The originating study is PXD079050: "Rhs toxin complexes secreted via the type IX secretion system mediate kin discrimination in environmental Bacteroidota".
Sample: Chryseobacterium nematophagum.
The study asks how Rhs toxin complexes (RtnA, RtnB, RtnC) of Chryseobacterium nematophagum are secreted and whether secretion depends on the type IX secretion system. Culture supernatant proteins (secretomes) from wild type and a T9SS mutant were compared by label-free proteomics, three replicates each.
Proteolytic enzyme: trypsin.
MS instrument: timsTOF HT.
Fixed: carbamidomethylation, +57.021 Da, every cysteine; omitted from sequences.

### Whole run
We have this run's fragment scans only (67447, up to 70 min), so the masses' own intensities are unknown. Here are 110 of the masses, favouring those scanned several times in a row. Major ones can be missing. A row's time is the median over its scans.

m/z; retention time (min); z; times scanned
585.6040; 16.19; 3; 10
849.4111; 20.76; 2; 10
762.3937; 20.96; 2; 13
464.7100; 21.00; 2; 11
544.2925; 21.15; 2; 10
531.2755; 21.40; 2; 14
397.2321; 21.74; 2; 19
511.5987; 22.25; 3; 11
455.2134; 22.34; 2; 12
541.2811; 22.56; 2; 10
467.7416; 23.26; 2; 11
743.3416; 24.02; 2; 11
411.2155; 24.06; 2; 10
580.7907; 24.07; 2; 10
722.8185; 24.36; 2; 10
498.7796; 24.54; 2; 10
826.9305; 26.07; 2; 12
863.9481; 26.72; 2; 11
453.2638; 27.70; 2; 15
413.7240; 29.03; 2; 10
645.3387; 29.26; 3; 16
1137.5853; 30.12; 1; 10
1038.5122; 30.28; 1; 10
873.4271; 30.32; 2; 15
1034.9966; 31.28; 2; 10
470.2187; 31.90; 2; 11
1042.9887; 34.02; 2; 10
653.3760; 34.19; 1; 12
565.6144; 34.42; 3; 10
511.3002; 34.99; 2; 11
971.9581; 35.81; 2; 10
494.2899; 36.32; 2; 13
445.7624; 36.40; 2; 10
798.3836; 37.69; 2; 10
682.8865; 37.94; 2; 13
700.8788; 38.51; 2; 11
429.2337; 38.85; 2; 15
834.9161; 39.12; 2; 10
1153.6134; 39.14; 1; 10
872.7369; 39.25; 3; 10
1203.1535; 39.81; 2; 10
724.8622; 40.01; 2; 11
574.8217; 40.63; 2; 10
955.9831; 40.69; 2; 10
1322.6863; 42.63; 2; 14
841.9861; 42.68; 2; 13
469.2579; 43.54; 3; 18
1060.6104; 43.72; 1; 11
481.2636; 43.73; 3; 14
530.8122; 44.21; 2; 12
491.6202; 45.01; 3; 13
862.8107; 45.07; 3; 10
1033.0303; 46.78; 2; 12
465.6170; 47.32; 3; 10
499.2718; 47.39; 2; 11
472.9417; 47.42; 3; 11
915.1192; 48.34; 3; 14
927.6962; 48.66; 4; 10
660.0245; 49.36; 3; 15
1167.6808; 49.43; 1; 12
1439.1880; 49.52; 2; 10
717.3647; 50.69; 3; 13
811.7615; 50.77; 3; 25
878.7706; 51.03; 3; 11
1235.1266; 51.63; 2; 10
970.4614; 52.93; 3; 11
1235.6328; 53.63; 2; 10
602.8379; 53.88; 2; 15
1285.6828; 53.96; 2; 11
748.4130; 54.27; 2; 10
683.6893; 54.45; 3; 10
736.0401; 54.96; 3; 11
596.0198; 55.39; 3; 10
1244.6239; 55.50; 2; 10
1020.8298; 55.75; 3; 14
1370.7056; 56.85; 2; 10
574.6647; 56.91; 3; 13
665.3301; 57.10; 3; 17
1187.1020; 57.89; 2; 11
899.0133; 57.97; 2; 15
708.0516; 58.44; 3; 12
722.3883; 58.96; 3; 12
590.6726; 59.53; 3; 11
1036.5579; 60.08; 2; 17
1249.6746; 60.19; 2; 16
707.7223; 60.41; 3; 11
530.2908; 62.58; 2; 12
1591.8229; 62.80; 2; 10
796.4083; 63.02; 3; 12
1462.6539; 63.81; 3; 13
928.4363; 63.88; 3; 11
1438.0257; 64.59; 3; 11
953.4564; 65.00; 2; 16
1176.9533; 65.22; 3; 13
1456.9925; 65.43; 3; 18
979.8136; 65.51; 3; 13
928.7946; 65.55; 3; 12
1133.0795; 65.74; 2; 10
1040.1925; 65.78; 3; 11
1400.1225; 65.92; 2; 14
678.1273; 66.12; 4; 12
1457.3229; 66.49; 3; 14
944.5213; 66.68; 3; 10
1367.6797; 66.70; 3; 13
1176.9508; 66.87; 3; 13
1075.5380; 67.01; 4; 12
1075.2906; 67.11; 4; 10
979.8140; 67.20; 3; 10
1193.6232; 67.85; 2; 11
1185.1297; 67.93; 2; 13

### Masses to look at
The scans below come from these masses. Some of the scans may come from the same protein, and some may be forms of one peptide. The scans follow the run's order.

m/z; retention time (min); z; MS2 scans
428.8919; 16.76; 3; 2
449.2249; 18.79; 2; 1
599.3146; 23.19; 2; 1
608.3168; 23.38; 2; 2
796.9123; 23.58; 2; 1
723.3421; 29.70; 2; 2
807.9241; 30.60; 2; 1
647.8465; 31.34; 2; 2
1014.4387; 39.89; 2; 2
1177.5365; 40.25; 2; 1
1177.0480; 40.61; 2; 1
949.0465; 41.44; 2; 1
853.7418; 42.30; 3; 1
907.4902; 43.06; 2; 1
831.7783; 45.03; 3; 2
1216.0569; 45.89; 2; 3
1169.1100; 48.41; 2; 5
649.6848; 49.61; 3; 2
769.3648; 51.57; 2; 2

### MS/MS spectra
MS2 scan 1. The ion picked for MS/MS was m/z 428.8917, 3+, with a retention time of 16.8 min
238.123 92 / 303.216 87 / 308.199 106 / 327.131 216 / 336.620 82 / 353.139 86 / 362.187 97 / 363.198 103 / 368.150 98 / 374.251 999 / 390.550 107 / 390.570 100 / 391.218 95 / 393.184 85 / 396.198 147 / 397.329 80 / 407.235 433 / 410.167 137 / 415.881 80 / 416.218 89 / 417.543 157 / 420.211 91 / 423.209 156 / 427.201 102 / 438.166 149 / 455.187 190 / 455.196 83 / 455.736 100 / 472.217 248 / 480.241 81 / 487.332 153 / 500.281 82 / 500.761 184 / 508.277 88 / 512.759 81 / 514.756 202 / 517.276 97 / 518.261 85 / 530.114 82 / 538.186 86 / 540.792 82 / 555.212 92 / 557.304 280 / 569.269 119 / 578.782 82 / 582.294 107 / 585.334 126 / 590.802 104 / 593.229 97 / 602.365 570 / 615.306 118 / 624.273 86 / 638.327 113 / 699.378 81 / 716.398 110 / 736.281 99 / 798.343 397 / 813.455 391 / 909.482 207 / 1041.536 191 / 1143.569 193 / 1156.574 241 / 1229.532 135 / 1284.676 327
Sequence: DKNNPNDIAKR
Assignment confidence: 99%
Protein: Cell surface protein SprA (sprA, A0A3M7LCK4)
Fragment ions:
mz,ion
303.216,y(2)
327.131,int. PND
374.251,y(3)
390.550,y(10)+++
407.235,y(7)++
455.187,b(4)-NH3
455.736,y(8)-NH3++
472.217,b(4)
487.332,y(4)
512.759,y(9)-NH3++
569.269,b(5)
585.334,y(10)++
602.365,y(5)
699.378,y(6)-NH3
716.398,y(6)
798.343,b(7)
813.455,y(7)
909.482,y(8)-H2O
1041.536,y(9)
1284.676,parent

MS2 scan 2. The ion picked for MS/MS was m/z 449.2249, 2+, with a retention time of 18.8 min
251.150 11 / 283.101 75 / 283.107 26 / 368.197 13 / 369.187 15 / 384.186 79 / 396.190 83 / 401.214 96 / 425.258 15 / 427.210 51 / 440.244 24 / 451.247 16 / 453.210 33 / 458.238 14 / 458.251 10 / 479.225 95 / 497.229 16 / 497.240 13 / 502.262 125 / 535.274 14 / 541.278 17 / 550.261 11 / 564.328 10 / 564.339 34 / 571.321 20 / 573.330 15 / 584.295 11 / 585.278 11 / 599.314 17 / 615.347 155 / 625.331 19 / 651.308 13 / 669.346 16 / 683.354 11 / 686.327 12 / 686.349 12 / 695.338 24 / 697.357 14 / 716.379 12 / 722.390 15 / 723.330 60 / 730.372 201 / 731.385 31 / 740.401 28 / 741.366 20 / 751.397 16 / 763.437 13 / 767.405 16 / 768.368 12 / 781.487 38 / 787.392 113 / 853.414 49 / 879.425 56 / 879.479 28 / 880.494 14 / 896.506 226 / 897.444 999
Sequence: unknown

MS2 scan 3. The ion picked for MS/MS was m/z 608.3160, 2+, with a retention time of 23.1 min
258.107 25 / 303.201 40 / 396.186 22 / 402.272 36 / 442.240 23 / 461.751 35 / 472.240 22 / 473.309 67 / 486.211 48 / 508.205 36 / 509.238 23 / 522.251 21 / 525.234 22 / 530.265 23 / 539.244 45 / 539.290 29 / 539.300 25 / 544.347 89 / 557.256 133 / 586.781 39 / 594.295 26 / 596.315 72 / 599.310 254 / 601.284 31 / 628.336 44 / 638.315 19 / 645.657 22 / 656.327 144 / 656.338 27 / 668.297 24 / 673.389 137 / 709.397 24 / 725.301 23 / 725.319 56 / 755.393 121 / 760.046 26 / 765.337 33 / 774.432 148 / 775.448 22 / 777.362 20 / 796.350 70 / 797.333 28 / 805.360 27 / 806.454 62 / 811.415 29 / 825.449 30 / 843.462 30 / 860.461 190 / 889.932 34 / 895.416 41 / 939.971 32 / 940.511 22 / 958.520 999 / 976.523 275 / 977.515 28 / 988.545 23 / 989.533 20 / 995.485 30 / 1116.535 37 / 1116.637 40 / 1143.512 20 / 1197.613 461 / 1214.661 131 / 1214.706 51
Sequence: QEPSTEAAVVGK
Assignment confidence: 99%
Protein: SH3 domain-containing protein (D1631_07305, A0A3M7TE11)
Fragment ions:
mz,ion
258.107,b(2)
303.201,y(3)
402.272,y(4)
473.309,y(5)
525.234,b(5)-H2O
544.347,y(6)
557.256,int. PSTEAA
599.310,parent-H2O++
673.389,y(7)
725.319,b(7)-H2O
774.432,y(8)
796.350,b(8)-H2O
797.333,b(8)-NH3
843.462,y(9)-H2O
895.416,b(9)-H2O
940.511,y(10)-H2O
958.520,y(10)
995.485,b(10)-NH3

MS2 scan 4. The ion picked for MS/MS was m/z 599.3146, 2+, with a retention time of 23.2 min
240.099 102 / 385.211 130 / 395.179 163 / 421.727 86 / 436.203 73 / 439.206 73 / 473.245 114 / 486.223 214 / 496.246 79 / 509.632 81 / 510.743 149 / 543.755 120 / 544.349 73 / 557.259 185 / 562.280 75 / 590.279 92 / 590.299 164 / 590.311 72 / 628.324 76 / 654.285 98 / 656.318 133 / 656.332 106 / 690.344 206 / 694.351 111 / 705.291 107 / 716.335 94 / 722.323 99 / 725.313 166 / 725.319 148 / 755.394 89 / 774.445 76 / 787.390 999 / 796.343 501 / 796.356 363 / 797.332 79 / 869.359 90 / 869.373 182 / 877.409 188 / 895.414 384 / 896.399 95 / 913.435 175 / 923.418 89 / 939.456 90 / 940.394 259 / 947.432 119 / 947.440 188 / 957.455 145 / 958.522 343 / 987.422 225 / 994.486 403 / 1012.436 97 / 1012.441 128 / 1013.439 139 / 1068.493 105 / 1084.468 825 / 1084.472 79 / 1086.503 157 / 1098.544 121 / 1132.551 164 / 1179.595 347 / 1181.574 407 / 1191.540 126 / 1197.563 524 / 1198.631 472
Sequence: no confident match

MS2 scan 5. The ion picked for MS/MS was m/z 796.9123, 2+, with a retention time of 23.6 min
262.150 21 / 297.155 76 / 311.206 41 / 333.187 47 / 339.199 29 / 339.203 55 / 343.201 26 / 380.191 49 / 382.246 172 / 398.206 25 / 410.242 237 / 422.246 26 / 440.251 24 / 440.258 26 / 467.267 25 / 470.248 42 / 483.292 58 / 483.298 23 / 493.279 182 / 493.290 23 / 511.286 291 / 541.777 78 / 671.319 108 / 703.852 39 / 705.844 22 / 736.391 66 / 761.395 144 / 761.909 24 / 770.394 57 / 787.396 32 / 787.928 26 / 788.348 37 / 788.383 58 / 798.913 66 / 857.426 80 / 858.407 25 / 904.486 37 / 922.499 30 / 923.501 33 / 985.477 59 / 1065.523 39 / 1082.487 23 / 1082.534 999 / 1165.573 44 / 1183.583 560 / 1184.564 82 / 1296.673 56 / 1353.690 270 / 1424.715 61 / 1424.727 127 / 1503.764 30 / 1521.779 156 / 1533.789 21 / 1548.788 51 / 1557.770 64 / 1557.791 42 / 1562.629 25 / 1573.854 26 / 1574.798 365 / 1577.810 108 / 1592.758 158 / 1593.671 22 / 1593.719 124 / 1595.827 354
Sequence: APAGITPQSVSNHASR
Assignment confidence: 99%
Protein: Cell surface protein SprA (sprA, A0A3M7LCK4)
Fragment ions:
mz,ion
262.150,y(2)
297.155,b(4)
333.187,y(3)
339.203,int. PAGI
382.246,a(5)
410.242,b(5)
440.251,int. ITPQ
470.248,y(4)
483.292,a(6)
493.279,b(6)-H2O
511.286,b(6)
541.777,y(10)++
671.319,y(6)
703.852,y(14)-H2O++
736.391,b(8)
761.395,y(15)++
770.394,y(7)
788.383,parent-NH3++
857.426,y(8)
904.486,b(10)-H2O
922.499,b(10)
923.501,b(10) isotope
985.477,y(9)
1065.523,y(10)-NH3
1082.534,y(10)
1165.573,y(11)-H2O
1183.583,y(11)
1296.673,y(12)
1353.690,y(13)
1424.727,y(14)
1503.764,y(15)-H2O
1521.779,y(15)

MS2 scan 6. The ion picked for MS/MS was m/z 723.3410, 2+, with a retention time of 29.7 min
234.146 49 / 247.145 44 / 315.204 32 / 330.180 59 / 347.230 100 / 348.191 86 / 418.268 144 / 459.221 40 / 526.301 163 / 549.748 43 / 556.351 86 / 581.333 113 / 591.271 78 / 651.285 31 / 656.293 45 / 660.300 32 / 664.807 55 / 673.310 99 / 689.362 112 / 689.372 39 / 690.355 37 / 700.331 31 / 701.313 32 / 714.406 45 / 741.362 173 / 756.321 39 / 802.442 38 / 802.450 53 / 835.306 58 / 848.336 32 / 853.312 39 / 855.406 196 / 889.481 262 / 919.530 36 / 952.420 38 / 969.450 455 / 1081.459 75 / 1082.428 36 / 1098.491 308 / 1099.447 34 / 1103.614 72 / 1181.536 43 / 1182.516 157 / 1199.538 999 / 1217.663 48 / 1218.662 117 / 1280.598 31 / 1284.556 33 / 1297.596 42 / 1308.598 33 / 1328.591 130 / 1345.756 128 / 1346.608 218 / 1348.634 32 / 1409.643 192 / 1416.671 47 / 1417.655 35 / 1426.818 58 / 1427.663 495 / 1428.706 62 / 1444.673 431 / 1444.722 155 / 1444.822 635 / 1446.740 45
Sequence: VFTENNCYAISK
Assignment confidence: 99%
Protein: Gliding motility-associated C-terminal domain-containing protein (D1632_03315, A0A3M7LE62)
Fragment ions:
mz,ion
234.146,y(2)
247.145,b(2)
330.180,b(3)-H2O
347.230,y(3)
348.191,b(3)
418.268,y(4)
459.221,b(4)-H2O
549.748,y(9)++
581.333,y(5)
664.807,y(11)-H2O++
741.362,y(6)
855.406,y(7)
952.420,y(8)-NH3
969.450,y(8)
1082.428,b(9)-NH3
1098.491,y(9)
1099.447,b(9)
1181.536,y(10)-H2O
1182.516,y(10)-NH3
1199.538,y(10)
1328.591,y(11)-H2O
1346.608,y(11)

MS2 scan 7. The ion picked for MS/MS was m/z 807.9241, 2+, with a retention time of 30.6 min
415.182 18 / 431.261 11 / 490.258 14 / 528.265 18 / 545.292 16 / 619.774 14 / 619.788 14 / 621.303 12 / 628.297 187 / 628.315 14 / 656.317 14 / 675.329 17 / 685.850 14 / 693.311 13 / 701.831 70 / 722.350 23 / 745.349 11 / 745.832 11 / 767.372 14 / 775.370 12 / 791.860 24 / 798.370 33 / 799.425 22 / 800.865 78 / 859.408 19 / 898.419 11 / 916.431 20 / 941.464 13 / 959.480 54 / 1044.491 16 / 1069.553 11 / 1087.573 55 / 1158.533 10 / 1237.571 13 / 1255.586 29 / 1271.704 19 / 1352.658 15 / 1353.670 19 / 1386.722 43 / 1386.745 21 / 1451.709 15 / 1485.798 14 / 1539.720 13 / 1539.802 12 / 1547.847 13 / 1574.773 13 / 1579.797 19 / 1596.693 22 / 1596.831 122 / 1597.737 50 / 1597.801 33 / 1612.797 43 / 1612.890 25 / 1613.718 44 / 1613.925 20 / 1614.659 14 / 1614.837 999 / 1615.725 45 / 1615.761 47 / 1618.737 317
Sequence: EVDALKGNLEDANVK
Assignment confidence: 90%
Protein: beta-lactamase (bla, A0A3M7TJM4)
Fragment ions:
mz,ion
415.182,b(4)
431.261,y(4)
528.265,b(5)
628.315,b(12)++
675.329,y(6)
941.464,y(9)-H2O
959.480,y(9)
1069.553,b(10)
1087.573,y(10)
1271.704,y(12)
1386.722,y(13)
1451.709,b(14)-NH3
1485.798,y(14)
1614.837,parent

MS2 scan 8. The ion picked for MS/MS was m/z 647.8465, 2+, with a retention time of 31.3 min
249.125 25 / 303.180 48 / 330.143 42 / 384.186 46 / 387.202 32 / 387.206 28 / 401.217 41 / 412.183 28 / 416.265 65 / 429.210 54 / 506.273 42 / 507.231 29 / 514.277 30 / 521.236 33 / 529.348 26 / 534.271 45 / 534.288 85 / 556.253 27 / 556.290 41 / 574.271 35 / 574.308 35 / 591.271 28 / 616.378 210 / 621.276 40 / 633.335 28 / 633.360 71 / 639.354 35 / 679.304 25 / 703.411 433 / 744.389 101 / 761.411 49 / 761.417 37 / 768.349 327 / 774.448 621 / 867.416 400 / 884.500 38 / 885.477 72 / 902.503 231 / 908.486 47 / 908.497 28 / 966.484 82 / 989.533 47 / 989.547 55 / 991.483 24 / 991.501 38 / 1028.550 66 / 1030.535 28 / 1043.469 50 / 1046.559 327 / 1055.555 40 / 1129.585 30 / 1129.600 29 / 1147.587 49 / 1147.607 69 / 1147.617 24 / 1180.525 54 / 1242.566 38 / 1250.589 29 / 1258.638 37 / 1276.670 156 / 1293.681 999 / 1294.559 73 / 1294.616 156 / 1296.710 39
Sequence: FTGSQASSLIQR
Assignment confidence: 99%
Protein: Cell surface protein SprA (sprA, A0A3M7LCK4)
Fragment ions:
mz,ion
249.125,b(2)
303.180,y(2)
416.265,y(3)
521.236,b(5)
529.348,y(4)
574.308,y(11)++
616.378,y(5)
679.304,b(7)
703.411,y(6)
774.448,y(7)
884.500,y(8)-H2O
885.477,y(8)-NH3
902.503,y(8)
989.533,y(9)
1028.550,y(10)-H2O
1046.559,y(10)
1129.600,y(11)-H2O
1147.607,y(11)

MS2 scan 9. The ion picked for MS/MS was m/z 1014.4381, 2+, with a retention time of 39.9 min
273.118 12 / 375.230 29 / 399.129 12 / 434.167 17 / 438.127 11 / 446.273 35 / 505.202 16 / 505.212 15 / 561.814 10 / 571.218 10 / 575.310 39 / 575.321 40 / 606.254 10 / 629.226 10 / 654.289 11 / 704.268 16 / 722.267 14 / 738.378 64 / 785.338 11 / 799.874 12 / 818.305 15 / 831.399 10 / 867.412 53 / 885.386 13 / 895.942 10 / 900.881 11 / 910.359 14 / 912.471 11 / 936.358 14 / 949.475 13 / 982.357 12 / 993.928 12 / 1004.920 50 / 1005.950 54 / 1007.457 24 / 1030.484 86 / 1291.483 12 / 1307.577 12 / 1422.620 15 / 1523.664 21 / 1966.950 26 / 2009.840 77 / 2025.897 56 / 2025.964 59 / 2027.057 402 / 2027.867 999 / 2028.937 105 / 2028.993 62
Sequence: FGNDATDNYYEYEASLR
Assignment confidence: 99%
Protein: Cell surface protein SprA (sprA, A0A3M7LCK4)
Fragment ions:
mz,ion
375.230,y(3)
434.167,b(4)
446.273,y(4)
505.202,b(5)
575.310,y(5)
606.254,b(6)
654.289,y(10)++
738.378,y(6)
818.305,b(8)-NH3
867.412,y(7)
1030.484,y(8)
1307.577,y(10)
1422.620,y(11)
1523.664,y(12)
2027.867,parent

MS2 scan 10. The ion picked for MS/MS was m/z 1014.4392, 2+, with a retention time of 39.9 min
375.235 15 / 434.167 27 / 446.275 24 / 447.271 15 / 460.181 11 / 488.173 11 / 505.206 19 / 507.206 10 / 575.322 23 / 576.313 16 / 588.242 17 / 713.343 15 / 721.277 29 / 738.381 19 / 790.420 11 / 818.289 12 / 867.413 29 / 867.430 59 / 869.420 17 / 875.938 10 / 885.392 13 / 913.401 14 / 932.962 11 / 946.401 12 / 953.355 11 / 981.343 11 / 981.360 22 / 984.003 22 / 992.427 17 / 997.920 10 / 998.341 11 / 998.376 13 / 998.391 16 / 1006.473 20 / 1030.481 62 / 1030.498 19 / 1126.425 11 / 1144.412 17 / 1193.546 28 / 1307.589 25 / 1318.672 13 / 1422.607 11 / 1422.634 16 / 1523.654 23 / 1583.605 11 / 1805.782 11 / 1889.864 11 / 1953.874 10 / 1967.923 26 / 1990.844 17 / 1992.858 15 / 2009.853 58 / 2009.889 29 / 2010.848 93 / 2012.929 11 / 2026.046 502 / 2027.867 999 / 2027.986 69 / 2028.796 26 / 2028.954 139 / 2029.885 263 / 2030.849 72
Same precursor as scan 9 and at about the same time. Shared peaks include that scan's y(4), y(5), y(6), y(7), y(8), y(10), y(11) and y(12).
Sequence: FGNDATDNYYEYEASLR
Assignment confidence: 90%
Protein: Cell surface protein SprA (sprA, A0A3M7LCK4)
Fragment ions:
mz,ion
375.235,y(3)
434.167,b(4)
446.275,y(4)
488.173,b(5)-NH3
505.206,b(5)
575.322,y(5)
588.242,b(6)-H2O
721.277,b(7)
738.381,y(6)
818.289,b(8)-NH3
867.413,y(7)
981.360,b(9)-NH3
998.391,b(9)
1030.481,y(8)
1144.412,b(10)-NH3
1193.546,y(9)
1307.589,y(10)
1422.607,y(11)
1523.654,y(12)
1805.782,y(15)-H2O
2027.867,parent

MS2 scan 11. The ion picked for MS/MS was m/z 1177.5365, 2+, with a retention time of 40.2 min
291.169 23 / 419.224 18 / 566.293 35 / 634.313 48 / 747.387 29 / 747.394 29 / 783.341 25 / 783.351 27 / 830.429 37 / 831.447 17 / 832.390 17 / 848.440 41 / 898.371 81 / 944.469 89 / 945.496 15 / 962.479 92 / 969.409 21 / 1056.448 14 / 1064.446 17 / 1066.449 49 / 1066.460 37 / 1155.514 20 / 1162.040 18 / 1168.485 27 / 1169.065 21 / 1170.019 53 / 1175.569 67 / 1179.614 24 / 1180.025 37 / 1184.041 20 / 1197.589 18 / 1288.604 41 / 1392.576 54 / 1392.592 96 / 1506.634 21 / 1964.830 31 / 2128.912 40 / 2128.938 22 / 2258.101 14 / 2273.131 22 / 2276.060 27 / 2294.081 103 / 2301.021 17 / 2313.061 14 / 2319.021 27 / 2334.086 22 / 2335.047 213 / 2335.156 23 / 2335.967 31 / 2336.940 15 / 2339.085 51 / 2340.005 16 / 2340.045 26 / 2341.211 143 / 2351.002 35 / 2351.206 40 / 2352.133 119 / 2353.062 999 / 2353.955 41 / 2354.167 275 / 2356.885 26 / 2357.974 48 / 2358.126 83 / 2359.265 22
Sequence: IIYEDLTNPDNPAN(+0.98)GCFQSGK
Assignment confidence: 99%
Protein: Gliding motility-associated C-terminal domain-containing protein (D1632_03315, A0A3M7LE62)
Fragment ions:
mz,ion
291.169,y(3)
419.224,y(4)
566.293,y(5)
634.313,b(5)
747.394,b(6)
783.341,y(7)
830.429,b(7)-H2O
848.440,b(7)
898.371,y(8)
944.469,b(8)-H2O
962.479,b(8)
969.409,y(9)
1064.446,y(19)++
1066.460,y(10)
1288.604,b(11)
1392.592,y(13)
1506.634,y(14)
1964.830,y(18)

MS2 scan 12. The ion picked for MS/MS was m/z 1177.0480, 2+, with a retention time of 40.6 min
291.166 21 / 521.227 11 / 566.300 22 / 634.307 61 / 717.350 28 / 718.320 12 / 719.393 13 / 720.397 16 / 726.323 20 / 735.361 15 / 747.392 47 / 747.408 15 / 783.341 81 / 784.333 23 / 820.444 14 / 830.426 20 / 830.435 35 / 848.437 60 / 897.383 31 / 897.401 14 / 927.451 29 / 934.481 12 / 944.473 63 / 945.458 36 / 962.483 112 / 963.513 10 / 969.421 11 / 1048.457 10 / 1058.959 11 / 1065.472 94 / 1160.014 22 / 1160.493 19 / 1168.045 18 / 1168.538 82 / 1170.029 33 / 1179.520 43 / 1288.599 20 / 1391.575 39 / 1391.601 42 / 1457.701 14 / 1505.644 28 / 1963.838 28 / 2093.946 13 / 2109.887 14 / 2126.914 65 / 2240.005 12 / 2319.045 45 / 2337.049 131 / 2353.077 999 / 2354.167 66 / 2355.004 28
Relative to scan 11, this peptide measures about 0.98 Da lighter. Recurring here: that scan's b(5), b(6), b(7), b(8), b(11), y(3), y(5) and y(7). Shifted by that mass: scan 11's y(8) to 897.383, y(10) to 1065.472, y(13) to 1391.601, y(14) to 1505.644, y(18) to 1963.838.
Sequence: IIYEDLTNPDNPANGCFQSGK
Assignment confidence: 99%
Protein: Gliding motility-associated C-terminal domain-containing protein (D1632_03315, A0A3M7LE62)
Fragment ions:
mz,ion
291.166,y(3)
521.227,int. IYED
566.300,y(5)
634.307,b(5)
719.393,a(6)
726.323,y(6)
747.392,b(6)
783.341,y(7)
820.444,a(7)
830.426,b(7)-H2O
848.437,b(7)
897.383,y(8)
934.481,a(8)
944.473,b(8)-H2O
945.458,b(8)-NH3
962.483,b(8)
1048.457,y(10)-NH3
1065.472,y(10)
1168.045,parent-H2O++
1168.538,parent-NH3++
1179.520,y(11)
1288.599,b(11)
1391.601,y(13)
1505.644,y(14)
1963.838,y(18)
2109.887,y(19)-NH3
2126.914,y(19)
2240.005,y(20)
2353.077,parent

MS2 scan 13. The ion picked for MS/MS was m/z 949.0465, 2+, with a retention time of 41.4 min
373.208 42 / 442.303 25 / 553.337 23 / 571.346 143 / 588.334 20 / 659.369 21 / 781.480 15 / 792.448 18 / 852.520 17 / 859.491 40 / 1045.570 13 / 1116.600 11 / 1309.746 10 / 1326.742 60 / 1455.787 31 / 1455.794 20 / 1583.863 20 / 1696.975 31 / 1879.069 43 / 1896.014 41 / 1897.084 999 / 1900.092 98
Sequence: ISLKEPIAWSLASKPEK
Assignment confidence: 99%
Protein: Cell surface protein SprA (sprA, A0A3M7LCK4)
Fragment ions:
mz,ion
373.208,y(3)
442.303,b(4)
553.337,b(5)-H2O
571.346,b(5)
588.334,y(5)
659.369,y(6)
781.480,b(7)
792.448,y(14)++
852.520,b(8)
859.491,y(8)
1045.570,y(9)
1116.600,y(10)
1309.746,b(12)
1326.742,y(12)
1455.787,y(13)
1583.863,y(14)
1696.975,y(15)
1897.084,parent

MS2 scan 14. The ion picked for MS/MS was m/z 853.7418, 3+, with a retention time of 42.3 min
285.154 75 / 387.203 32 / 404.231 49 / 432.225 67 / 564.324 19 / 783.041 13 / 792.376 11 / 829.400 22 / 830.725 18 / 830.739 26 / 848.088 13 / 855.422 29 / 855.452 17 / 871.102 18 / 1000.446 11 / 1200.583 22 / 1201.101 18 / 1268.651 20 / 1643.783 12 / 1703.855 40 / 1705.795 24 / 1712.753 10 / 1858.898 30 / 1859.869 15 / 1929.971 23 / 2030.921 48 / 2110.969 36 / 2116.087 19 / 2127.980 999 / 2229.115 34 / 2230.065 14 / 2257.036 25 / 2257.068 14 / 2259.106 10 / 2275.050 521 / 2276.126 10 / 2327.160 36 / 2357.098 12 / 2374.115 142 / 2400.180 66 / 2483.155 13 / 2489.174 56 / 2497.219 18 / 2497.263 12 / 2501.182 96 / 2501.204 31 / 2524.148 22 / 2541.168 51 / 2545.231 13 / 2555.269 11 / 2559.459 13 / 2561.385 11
Sequence: GQVFPGDTNPYDNGEQYIFNRK
Assignment confidence: 90%
Protein: Cell surface protein SprA (sprA, A0A3M7LCK4)
Fragment ions:
mz,ion
285.154,b(3)
404.231,a(4)
432.225,b(4)
564.324,y(4)
1268.651,y(10)
1643.783,y(13)
2030.921,y(17)
2110.969,y(18)-NH3
2127.980,y(18)
2257.036,y(19)-H2O
2275.050,y(19)
2357.098,y(20)-NH3
2374.115,y(20)

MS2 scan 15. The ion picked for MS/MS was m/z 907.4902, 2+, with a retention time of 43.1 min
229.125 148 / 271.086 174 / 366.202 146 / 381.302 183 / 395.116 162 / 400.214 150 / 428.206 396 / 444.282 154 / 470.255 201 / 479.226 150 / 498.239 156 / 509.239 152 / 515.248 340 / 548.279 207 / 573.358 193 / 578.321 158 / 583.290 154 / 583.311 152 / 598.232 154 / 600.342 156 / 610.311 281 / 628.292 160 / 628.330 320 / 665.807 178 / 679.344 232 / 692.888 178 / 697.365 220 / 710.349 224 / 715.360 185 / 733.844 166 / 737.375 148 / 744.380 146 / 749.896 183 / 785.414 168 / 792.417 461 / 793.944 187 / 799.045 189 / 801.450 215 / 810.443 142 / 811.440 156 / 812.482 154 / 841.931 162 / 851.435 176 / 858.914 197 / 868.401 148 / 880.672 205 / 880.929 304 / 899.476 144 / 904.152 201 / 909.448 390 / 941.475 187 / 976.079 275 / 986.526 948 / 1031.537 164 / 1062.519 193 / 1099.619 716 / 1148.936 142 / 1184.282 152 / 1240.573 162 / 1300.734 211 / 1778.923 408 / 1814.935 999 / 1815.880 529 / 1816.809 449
Sequence: LDQASLSLGQNNIVDVK
Assignment confidence: 90%
Protein: Cell surface protein SprA (sprA, A0A3M7LCK4)
Fragment ions:
mz,ion
428.206,b(4)
515.248,b(5)
573.358,y(5)
610.311,b(6)-H2O
628.330,b(6)
697.365,b(7)-H2O
715.360,b(7)
801.450,y(7)
810.443,b(8)-H2O
841.931,y(16)-H2O++
986.526,y(9)
1099.619,y(10)

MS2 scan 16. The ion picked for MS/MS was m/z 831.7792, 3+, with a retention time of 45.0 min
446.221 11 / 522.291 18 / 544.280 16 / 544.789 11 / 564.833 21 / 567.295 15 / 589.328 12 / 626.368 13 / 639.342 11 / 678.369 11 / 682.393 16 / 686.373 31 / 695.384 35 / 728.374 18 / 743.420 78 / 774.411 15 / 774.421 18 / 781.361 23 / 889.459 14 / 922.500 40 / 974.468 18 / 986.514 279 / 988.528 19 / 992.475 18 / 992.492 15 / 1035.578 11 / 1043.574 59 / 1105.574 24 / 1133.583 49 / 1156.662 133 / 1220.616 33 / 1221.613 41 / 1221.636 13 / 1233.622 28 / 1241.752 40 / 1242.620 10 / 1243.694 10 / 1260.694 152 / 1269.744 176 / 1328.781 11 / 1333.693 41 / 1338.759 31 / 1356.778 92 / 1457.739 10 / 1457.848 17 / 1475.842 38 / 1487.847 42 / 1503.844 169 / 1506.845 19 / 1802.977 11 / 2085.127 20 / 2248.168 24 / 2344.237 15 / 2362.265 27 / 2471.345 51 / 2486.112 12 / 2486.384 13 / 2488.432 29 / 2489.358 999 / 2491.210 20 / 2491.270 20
Sequence: RLNTNEYTLQPQLGYISLNQK
Assignment confidence: 90%
Protein: Cell surface protein SprA (sprA, A0A3M7LCK4)
Fragment ions:
mz,ion
446.221,b(7)++
544.280,b(9)-H2O++
589.328,y(5)
686.373,y(12)-NH3++
728.374,b(6)
922.500,y(8)
974.468,b(8)-H2O
992.475,b(8)
1035.578,y(9)
1105.574,b(9)
1233.622,b(10)
1260.694,y(11)
Another precursor seems to contribute: KLAASEKSEVIISFPNSEGILEK [z=3] - y(8) 889.459, y(9) 986.514, b(10) 1043.574, y(10) 1133.583, b(11) 1156.662, y(11) 1220.616, b(12) 1269.744, y(12) 1333.693, b(13) 1356.778, b(14) 1503.844, y(21) 2248.168

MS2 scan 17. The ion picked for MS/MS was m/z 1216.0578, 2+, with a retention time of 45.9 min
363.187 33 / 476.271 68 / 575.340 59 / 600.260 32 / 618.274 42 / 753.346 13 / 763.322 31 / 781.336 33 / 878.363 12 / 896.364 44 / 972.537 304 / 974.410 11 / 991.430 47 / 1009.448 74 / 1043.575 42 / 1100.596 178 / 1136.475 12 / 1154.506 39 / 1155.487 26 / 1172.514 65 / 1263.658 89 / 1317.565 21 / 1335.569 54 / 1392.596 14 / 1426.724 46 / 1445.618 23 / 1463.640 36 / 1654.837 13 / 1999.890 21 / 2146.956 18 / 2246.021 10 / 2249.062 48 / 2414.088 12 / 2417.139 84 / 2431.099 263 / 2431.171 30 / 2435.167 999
Compared with scan 14, the neutral mass is about 128.10 Da lighter. Shifted by that mass: that scan's y(18) to 1999.890 (y(17) here), y(19) to 2146.956 (y(18) here), y(20) to 2246.021 (y(19) here).
Sequence: GQVFPGDTNPYDNGEQYIFNR
Assignment confidence: 60%
Protein: Cell surface protein SprA (sprA, A0A3M7LCK4), if the peptide is right
Fragment ions:
mz,ion
991.430,y(17)-H2O++
1445.618,b(14)-NH3
1999.890,y(17)
2146.956,y(18)
2246.021,y(19)
2431.099,parent

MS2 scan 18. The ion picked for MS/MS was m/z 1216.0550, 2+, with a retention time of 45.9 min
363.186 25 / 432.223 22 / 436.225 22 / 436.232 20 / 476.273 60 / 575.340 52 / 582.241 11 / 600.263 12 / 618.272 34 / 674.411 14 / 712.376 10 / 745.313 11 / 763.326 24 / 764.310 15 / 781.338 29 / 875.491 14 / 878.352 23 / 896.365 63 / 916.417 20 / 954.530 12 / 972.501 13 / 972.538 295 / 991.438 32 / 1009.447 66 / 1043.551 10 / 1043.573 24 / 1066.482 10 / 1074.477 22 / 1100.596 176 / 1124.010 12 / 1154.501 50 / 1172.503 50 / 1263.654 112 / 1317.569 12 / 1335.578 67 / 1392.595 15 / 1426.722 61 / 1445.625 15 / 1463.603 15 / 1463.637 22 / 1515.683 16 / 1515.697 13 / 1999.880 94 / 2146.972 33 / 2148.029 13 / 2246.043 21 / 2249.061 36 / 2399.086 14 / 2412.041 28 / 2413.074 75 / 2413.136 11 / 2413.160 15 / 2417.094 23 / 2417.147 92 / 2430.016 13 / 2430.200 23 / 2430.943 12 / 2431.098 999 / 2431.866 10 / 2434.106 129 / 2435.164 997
Against scan 14, the neutral mass is about 128.11 Da lighter. Shared peaks include that scan's b(4). Shifted by that mass: that scan's y(13) to 1515.683 (y(12) here), y(18) to 1999.880 (y(17) here), y(19) to 2146.972 (y(18) here), y(20) to 2246.043 (y(19) here).
Sequence: GQVFPGDTNPYDNGEQYIFNR
Assignment confidence: 90%
Protein: Cell surface protein SprA (sprA, A0A3M7LCK4)
Fragment ions:
mz,ion
432.223,b(4)
436.232,y(3)
712.376,y(5)
916.417,b(9)
991.438,y(17)-H2O++
1445.625,b(14)-NH3
1515.683,y(12)
1999.880,y(17)
2146.972,y(18)
2246.043,y(19)
2431.098,parent

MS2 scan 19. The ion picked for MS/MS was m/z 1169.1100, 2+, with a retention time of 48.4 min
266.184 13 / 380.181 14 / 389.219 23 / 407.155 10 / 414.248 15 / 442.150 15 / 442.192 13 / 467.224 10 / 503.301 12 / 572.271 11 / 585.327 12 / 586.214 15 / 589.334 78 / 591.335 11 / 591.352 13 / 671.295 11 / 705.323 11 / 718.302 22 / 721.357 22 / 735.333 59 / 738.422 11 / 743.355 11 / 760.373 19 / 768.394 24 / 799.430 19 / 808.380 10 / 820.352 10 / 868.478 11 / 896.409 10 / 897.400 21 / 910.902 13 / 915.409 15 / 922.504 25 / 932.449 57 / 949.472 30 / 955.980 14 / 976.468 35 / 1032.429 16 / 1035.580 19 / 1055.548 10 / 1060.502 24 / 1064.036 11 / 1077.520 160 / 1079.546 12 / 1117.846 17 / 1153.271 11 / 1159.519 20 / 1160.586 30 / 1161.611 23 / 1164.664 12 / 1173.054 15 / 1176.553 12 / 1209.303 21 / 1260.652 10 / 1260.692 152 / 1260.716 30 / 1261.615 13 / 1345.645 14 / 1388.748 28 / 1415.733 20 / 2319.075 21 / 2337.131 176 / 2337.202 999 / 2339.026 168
Relative to scan 16, this peptide measures about 156.11 Da lighter. Shared peaks include scan 16's y(5), y(8), y(9) and y(11). Shifted by that mass: that scan's b(6) to 572.271 (b(5) here), b(9) to 949.472 (b(8) here), b(10) to 1077.520 (b(9) here).
Sequence: LNTNEYTLQPQLGYISLNQK
Assignment confidence: 90%
Protein: Cell surface protein SprA (sprA, A0A3M7LCK4)
Fragment ions:
mz,ion
389.219,y(3)
407.155,int. NEY
572.271,b(5)
589.334,y(5)
718.302,b(6)-NH3
735.333,b(6)
922.504,y(8)
932.449,b(8)-NH3
949.472,b(8)
1035.580,y(9)
1055.548,y(18)++
1060.502,b(9)-NH3
1077.520,b(9)
1160.586,parent-NH3++
1260.692,y(11)
1388.748,y(12)
1415.733,b(12)

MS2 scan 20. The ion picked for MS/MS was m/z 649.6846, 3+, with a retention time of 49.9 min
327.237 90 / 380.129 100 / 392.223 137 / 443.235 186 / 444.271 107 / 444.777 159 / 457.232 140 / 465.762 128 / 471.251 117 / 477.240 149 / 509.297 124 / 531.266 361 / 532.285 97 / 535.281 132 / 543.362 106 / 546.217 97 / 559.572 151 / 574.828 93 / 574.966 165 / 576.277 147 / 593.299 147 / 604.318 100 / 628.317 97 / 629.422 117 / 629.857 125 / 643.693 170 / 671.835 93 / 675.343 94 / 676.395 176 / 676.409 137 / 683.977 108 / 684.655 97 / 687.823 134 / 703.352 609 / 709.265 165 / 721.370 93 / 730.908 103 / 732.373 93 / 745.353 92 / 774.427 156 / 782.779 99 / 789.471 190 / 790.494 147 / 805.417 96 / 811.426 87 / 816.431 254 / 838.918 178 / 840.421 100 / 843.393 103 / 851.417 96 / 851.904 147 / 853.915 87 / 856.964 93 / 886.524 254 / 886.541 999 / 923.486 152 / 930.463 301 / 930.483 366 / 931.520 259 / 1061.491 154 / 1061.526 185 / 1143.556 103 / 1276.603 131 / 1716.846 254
Sequence: RVEFGNINMPLSTSLIR
Assignment confidence: 90%
Protein: Cell surface protein SprA (sprA, A0A3M7LCK4)
Fragment ions:
mz,ion
457.232,b(8)-NH3++
509.297,y(9)++
531.266,b(9)++
532.285,b(4)
643.693,parent-H2O+++
676.395,y(6)
703.352,b(6)
721.370,b(13)-H2O++
789.471,y(7)
816.431,b(7)
886.541,y(8)
930.483,b(8)
1061.526,b(9)

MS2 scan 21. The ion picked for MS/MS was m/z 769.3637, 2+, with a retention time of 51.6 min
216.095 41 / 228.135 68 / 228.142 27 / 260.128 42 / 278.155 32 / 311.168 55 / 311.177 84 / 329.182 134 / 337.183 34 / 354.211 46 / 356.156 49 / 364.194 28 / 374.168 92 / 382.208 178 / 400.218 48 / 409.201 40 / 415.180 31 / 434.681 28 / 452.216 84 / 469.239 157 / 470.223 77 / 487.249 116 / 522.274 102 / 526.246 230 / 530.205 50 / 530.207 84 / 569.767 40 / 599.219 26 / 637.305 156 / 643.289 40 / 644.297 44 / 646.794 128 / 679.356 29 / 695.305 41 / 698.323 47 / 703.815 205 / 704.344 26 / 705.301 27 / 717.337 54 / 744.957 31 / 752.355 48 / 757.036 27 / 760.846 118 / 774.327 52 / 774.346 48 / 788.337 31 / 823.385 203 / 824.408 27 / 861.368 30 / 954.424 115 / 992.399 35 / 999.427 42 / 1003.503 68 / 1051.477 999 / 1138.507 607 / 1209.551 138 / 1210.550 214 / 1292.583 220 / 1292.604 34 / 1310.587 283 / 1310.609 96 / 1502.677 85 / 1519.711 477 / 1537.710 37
Sequence: INTASPMWDLMMK
Assignment confidence: 99%
Protein: Cell surface protein SprA (sprA, A0A3M7LCK4)
Fragment ions:
mz,ion
228.135,b(2)
278.155,y(2)
311.168,b(3)-H2O
329.182,b(3)
374.168,int. NTAS
382.208,b(4)-H2O
400.218,b(4)
409.201,y(3)
415.180,int. PMW
469.239,b(5)-H2O
470.223,b(5)-NH3
487.249,b(5)
522.274,y(4)
526.246,y(8)++
530.207,int. PMWD
569.767,y(9)++
637.305,y(5)
643.289,int. PMWDL
646.794,y(11)-H2O++
698.323,b(7)-NH3
703.815,y(12)-H2O++
760.846,parent-NH3++
774.327,int. PMWDLM
823.385,y(6)
954.424,y(7)
999.427,b(9)-NH3
1051.477,y(8)
1138.507,y(9)
1209.551,y(10)
1292.583,y(11)-H2O
1310.587,y(11)

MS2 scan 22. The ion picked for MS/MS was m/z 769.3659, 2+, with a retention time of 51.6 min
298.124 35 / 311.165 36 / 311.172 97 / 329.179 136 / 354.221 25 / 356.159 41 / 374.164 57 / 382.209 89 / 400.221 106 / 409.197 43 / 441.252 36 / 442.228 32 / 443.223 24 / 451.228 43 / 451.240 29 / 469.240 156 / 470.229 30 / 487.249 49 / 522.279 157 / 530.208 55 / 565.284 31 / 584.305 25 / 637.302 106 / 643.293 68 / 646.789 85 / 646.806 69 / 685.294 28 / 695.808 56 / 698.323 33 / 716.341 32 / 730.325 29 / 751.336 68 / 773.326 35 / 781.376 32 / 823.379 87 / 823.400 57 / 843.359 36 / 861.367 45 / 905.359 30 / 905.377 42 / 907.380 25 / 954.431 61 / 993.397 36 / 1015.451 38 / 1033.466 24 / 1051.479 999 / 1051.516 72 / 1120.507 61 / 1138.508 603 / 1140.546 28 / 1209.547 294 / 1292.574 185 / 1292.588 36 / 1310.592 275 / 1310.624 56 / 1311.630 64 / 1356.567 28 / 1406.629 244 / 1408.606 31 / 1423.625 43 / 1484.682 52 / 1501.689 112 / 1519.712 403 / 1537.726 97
Same precursor as scan 21 and at about the same time. The peaks in common include that scan's y(4), y(5), y(6), y(7), y(8), y(9), y(10) and y(11).
Sequence: INTASPMWDLMMK
Assignment confidence: 99%
Protein: Cell surface protein SprA (sprA, A0A3M7LCK4)
Fragment ions:
mz,ion
311.172,b(3)-H2O
329.179,b(3)
374.164,int. NTAS
382.209,b(4)-H2O
400.221,b(4)
409.197,y(3)
469.240,b(5)-H2O
470.229,b(5)-NH3
487.249,b(5)
522.279,y(4)
530.208,int. PMWD
584.305,b(6)
637.302,y(5)
643.293,int. PMWDL
646.789,y(11)-H2O++
698.323,b(7)-NH3
823.379,y(6)
954.431,y(7)
1033.466,y(8)-H2O
1051.479,y(8)
1120.507,y(9)-H2O
1138.508,y(9)
1209.547,y(10)
1292.588,y(11)-H2O
1310.592,y(11)
1406.629,y(12)-H2O
1537.726,parent

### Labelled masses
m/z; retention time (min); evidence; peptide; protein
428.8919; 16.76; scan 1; DKNNPNDIAKR; sprA
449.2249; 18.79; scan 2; unassigned; -
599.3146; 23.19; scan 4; unassigned; -
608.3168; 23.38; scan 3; QEPSTEAAVVGK; SH3 domain-containing protein (A0A3M7TE11)
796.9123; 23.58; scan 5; APAGITPQSVSNHASR; sprA
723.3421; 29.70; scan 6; VFTENNCYAISK; Gliding motility-associated C-terminal domain-containing protein (A0A3M7LE62)
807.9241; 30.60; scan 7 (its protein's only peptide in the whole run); EVDALKGNLEDANVK; bla (rests on one peptide)
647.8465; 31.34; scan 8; FTGSQASSLIQR; sprA
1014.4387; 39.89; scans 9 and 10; FGNDATDNYYEYEASLR; sprA
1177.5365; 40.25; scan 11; IIYEDLTNPDNPAN(+0.98)GCFQSGK; Gliding motility-associated C-terminal domain-containing protein (A0A3M7LE62)
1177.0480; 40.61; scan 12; IIYEDLTNPDNPANGCFQSGK; Gliding motility-associated C-terminal domain-containing protein (A0A3M7LE62)
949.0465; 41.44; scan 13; ISLKEPIAWSLASKPEK; sprA
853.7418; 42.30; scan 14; GQVFPGDTNPYDNGEQYIFNRK; sprA
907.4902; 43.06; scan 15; LDQASLSLGQNNIVDVK; sprA
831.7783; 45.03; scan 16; RLNTNEYTLQPQLGYISLNQK; sprA
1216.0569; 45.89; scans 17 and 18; GQVFPGDTNPYDNGEQYIFNR; sprA
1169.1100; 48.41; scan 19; LNTNEYTLQPQLGYISLNQK; sprA
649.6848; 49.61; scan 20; RVEFGNINMPLSTSLIR; sprA
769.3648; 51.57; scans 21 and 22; INTASPMWDLMMK; sprA

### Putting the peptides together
- Scans 1, 5, 8, 9, 10, 13, 14, 15, 16, 18, 19, 20, 21 and 22: 12 peptides of Cell surface protein SprA (sprA, A0A3M7LCK4). These scans cover residues 239-255, 404-425, 428-448, 493-505, 823-839, 880-895, 1091-1102, 1149-1165, 1370-1386 and 1420-1430 of its 2360 residues. Scan 17 may belong here too.
- Scans 6, 11 and 12: 2 peptides of Gliding motility-associated C-terminal domain-containing protein (D1632_03315, A0A3M7LE62). These scans cover residues 254-274 and 441-452 of its 688 residues.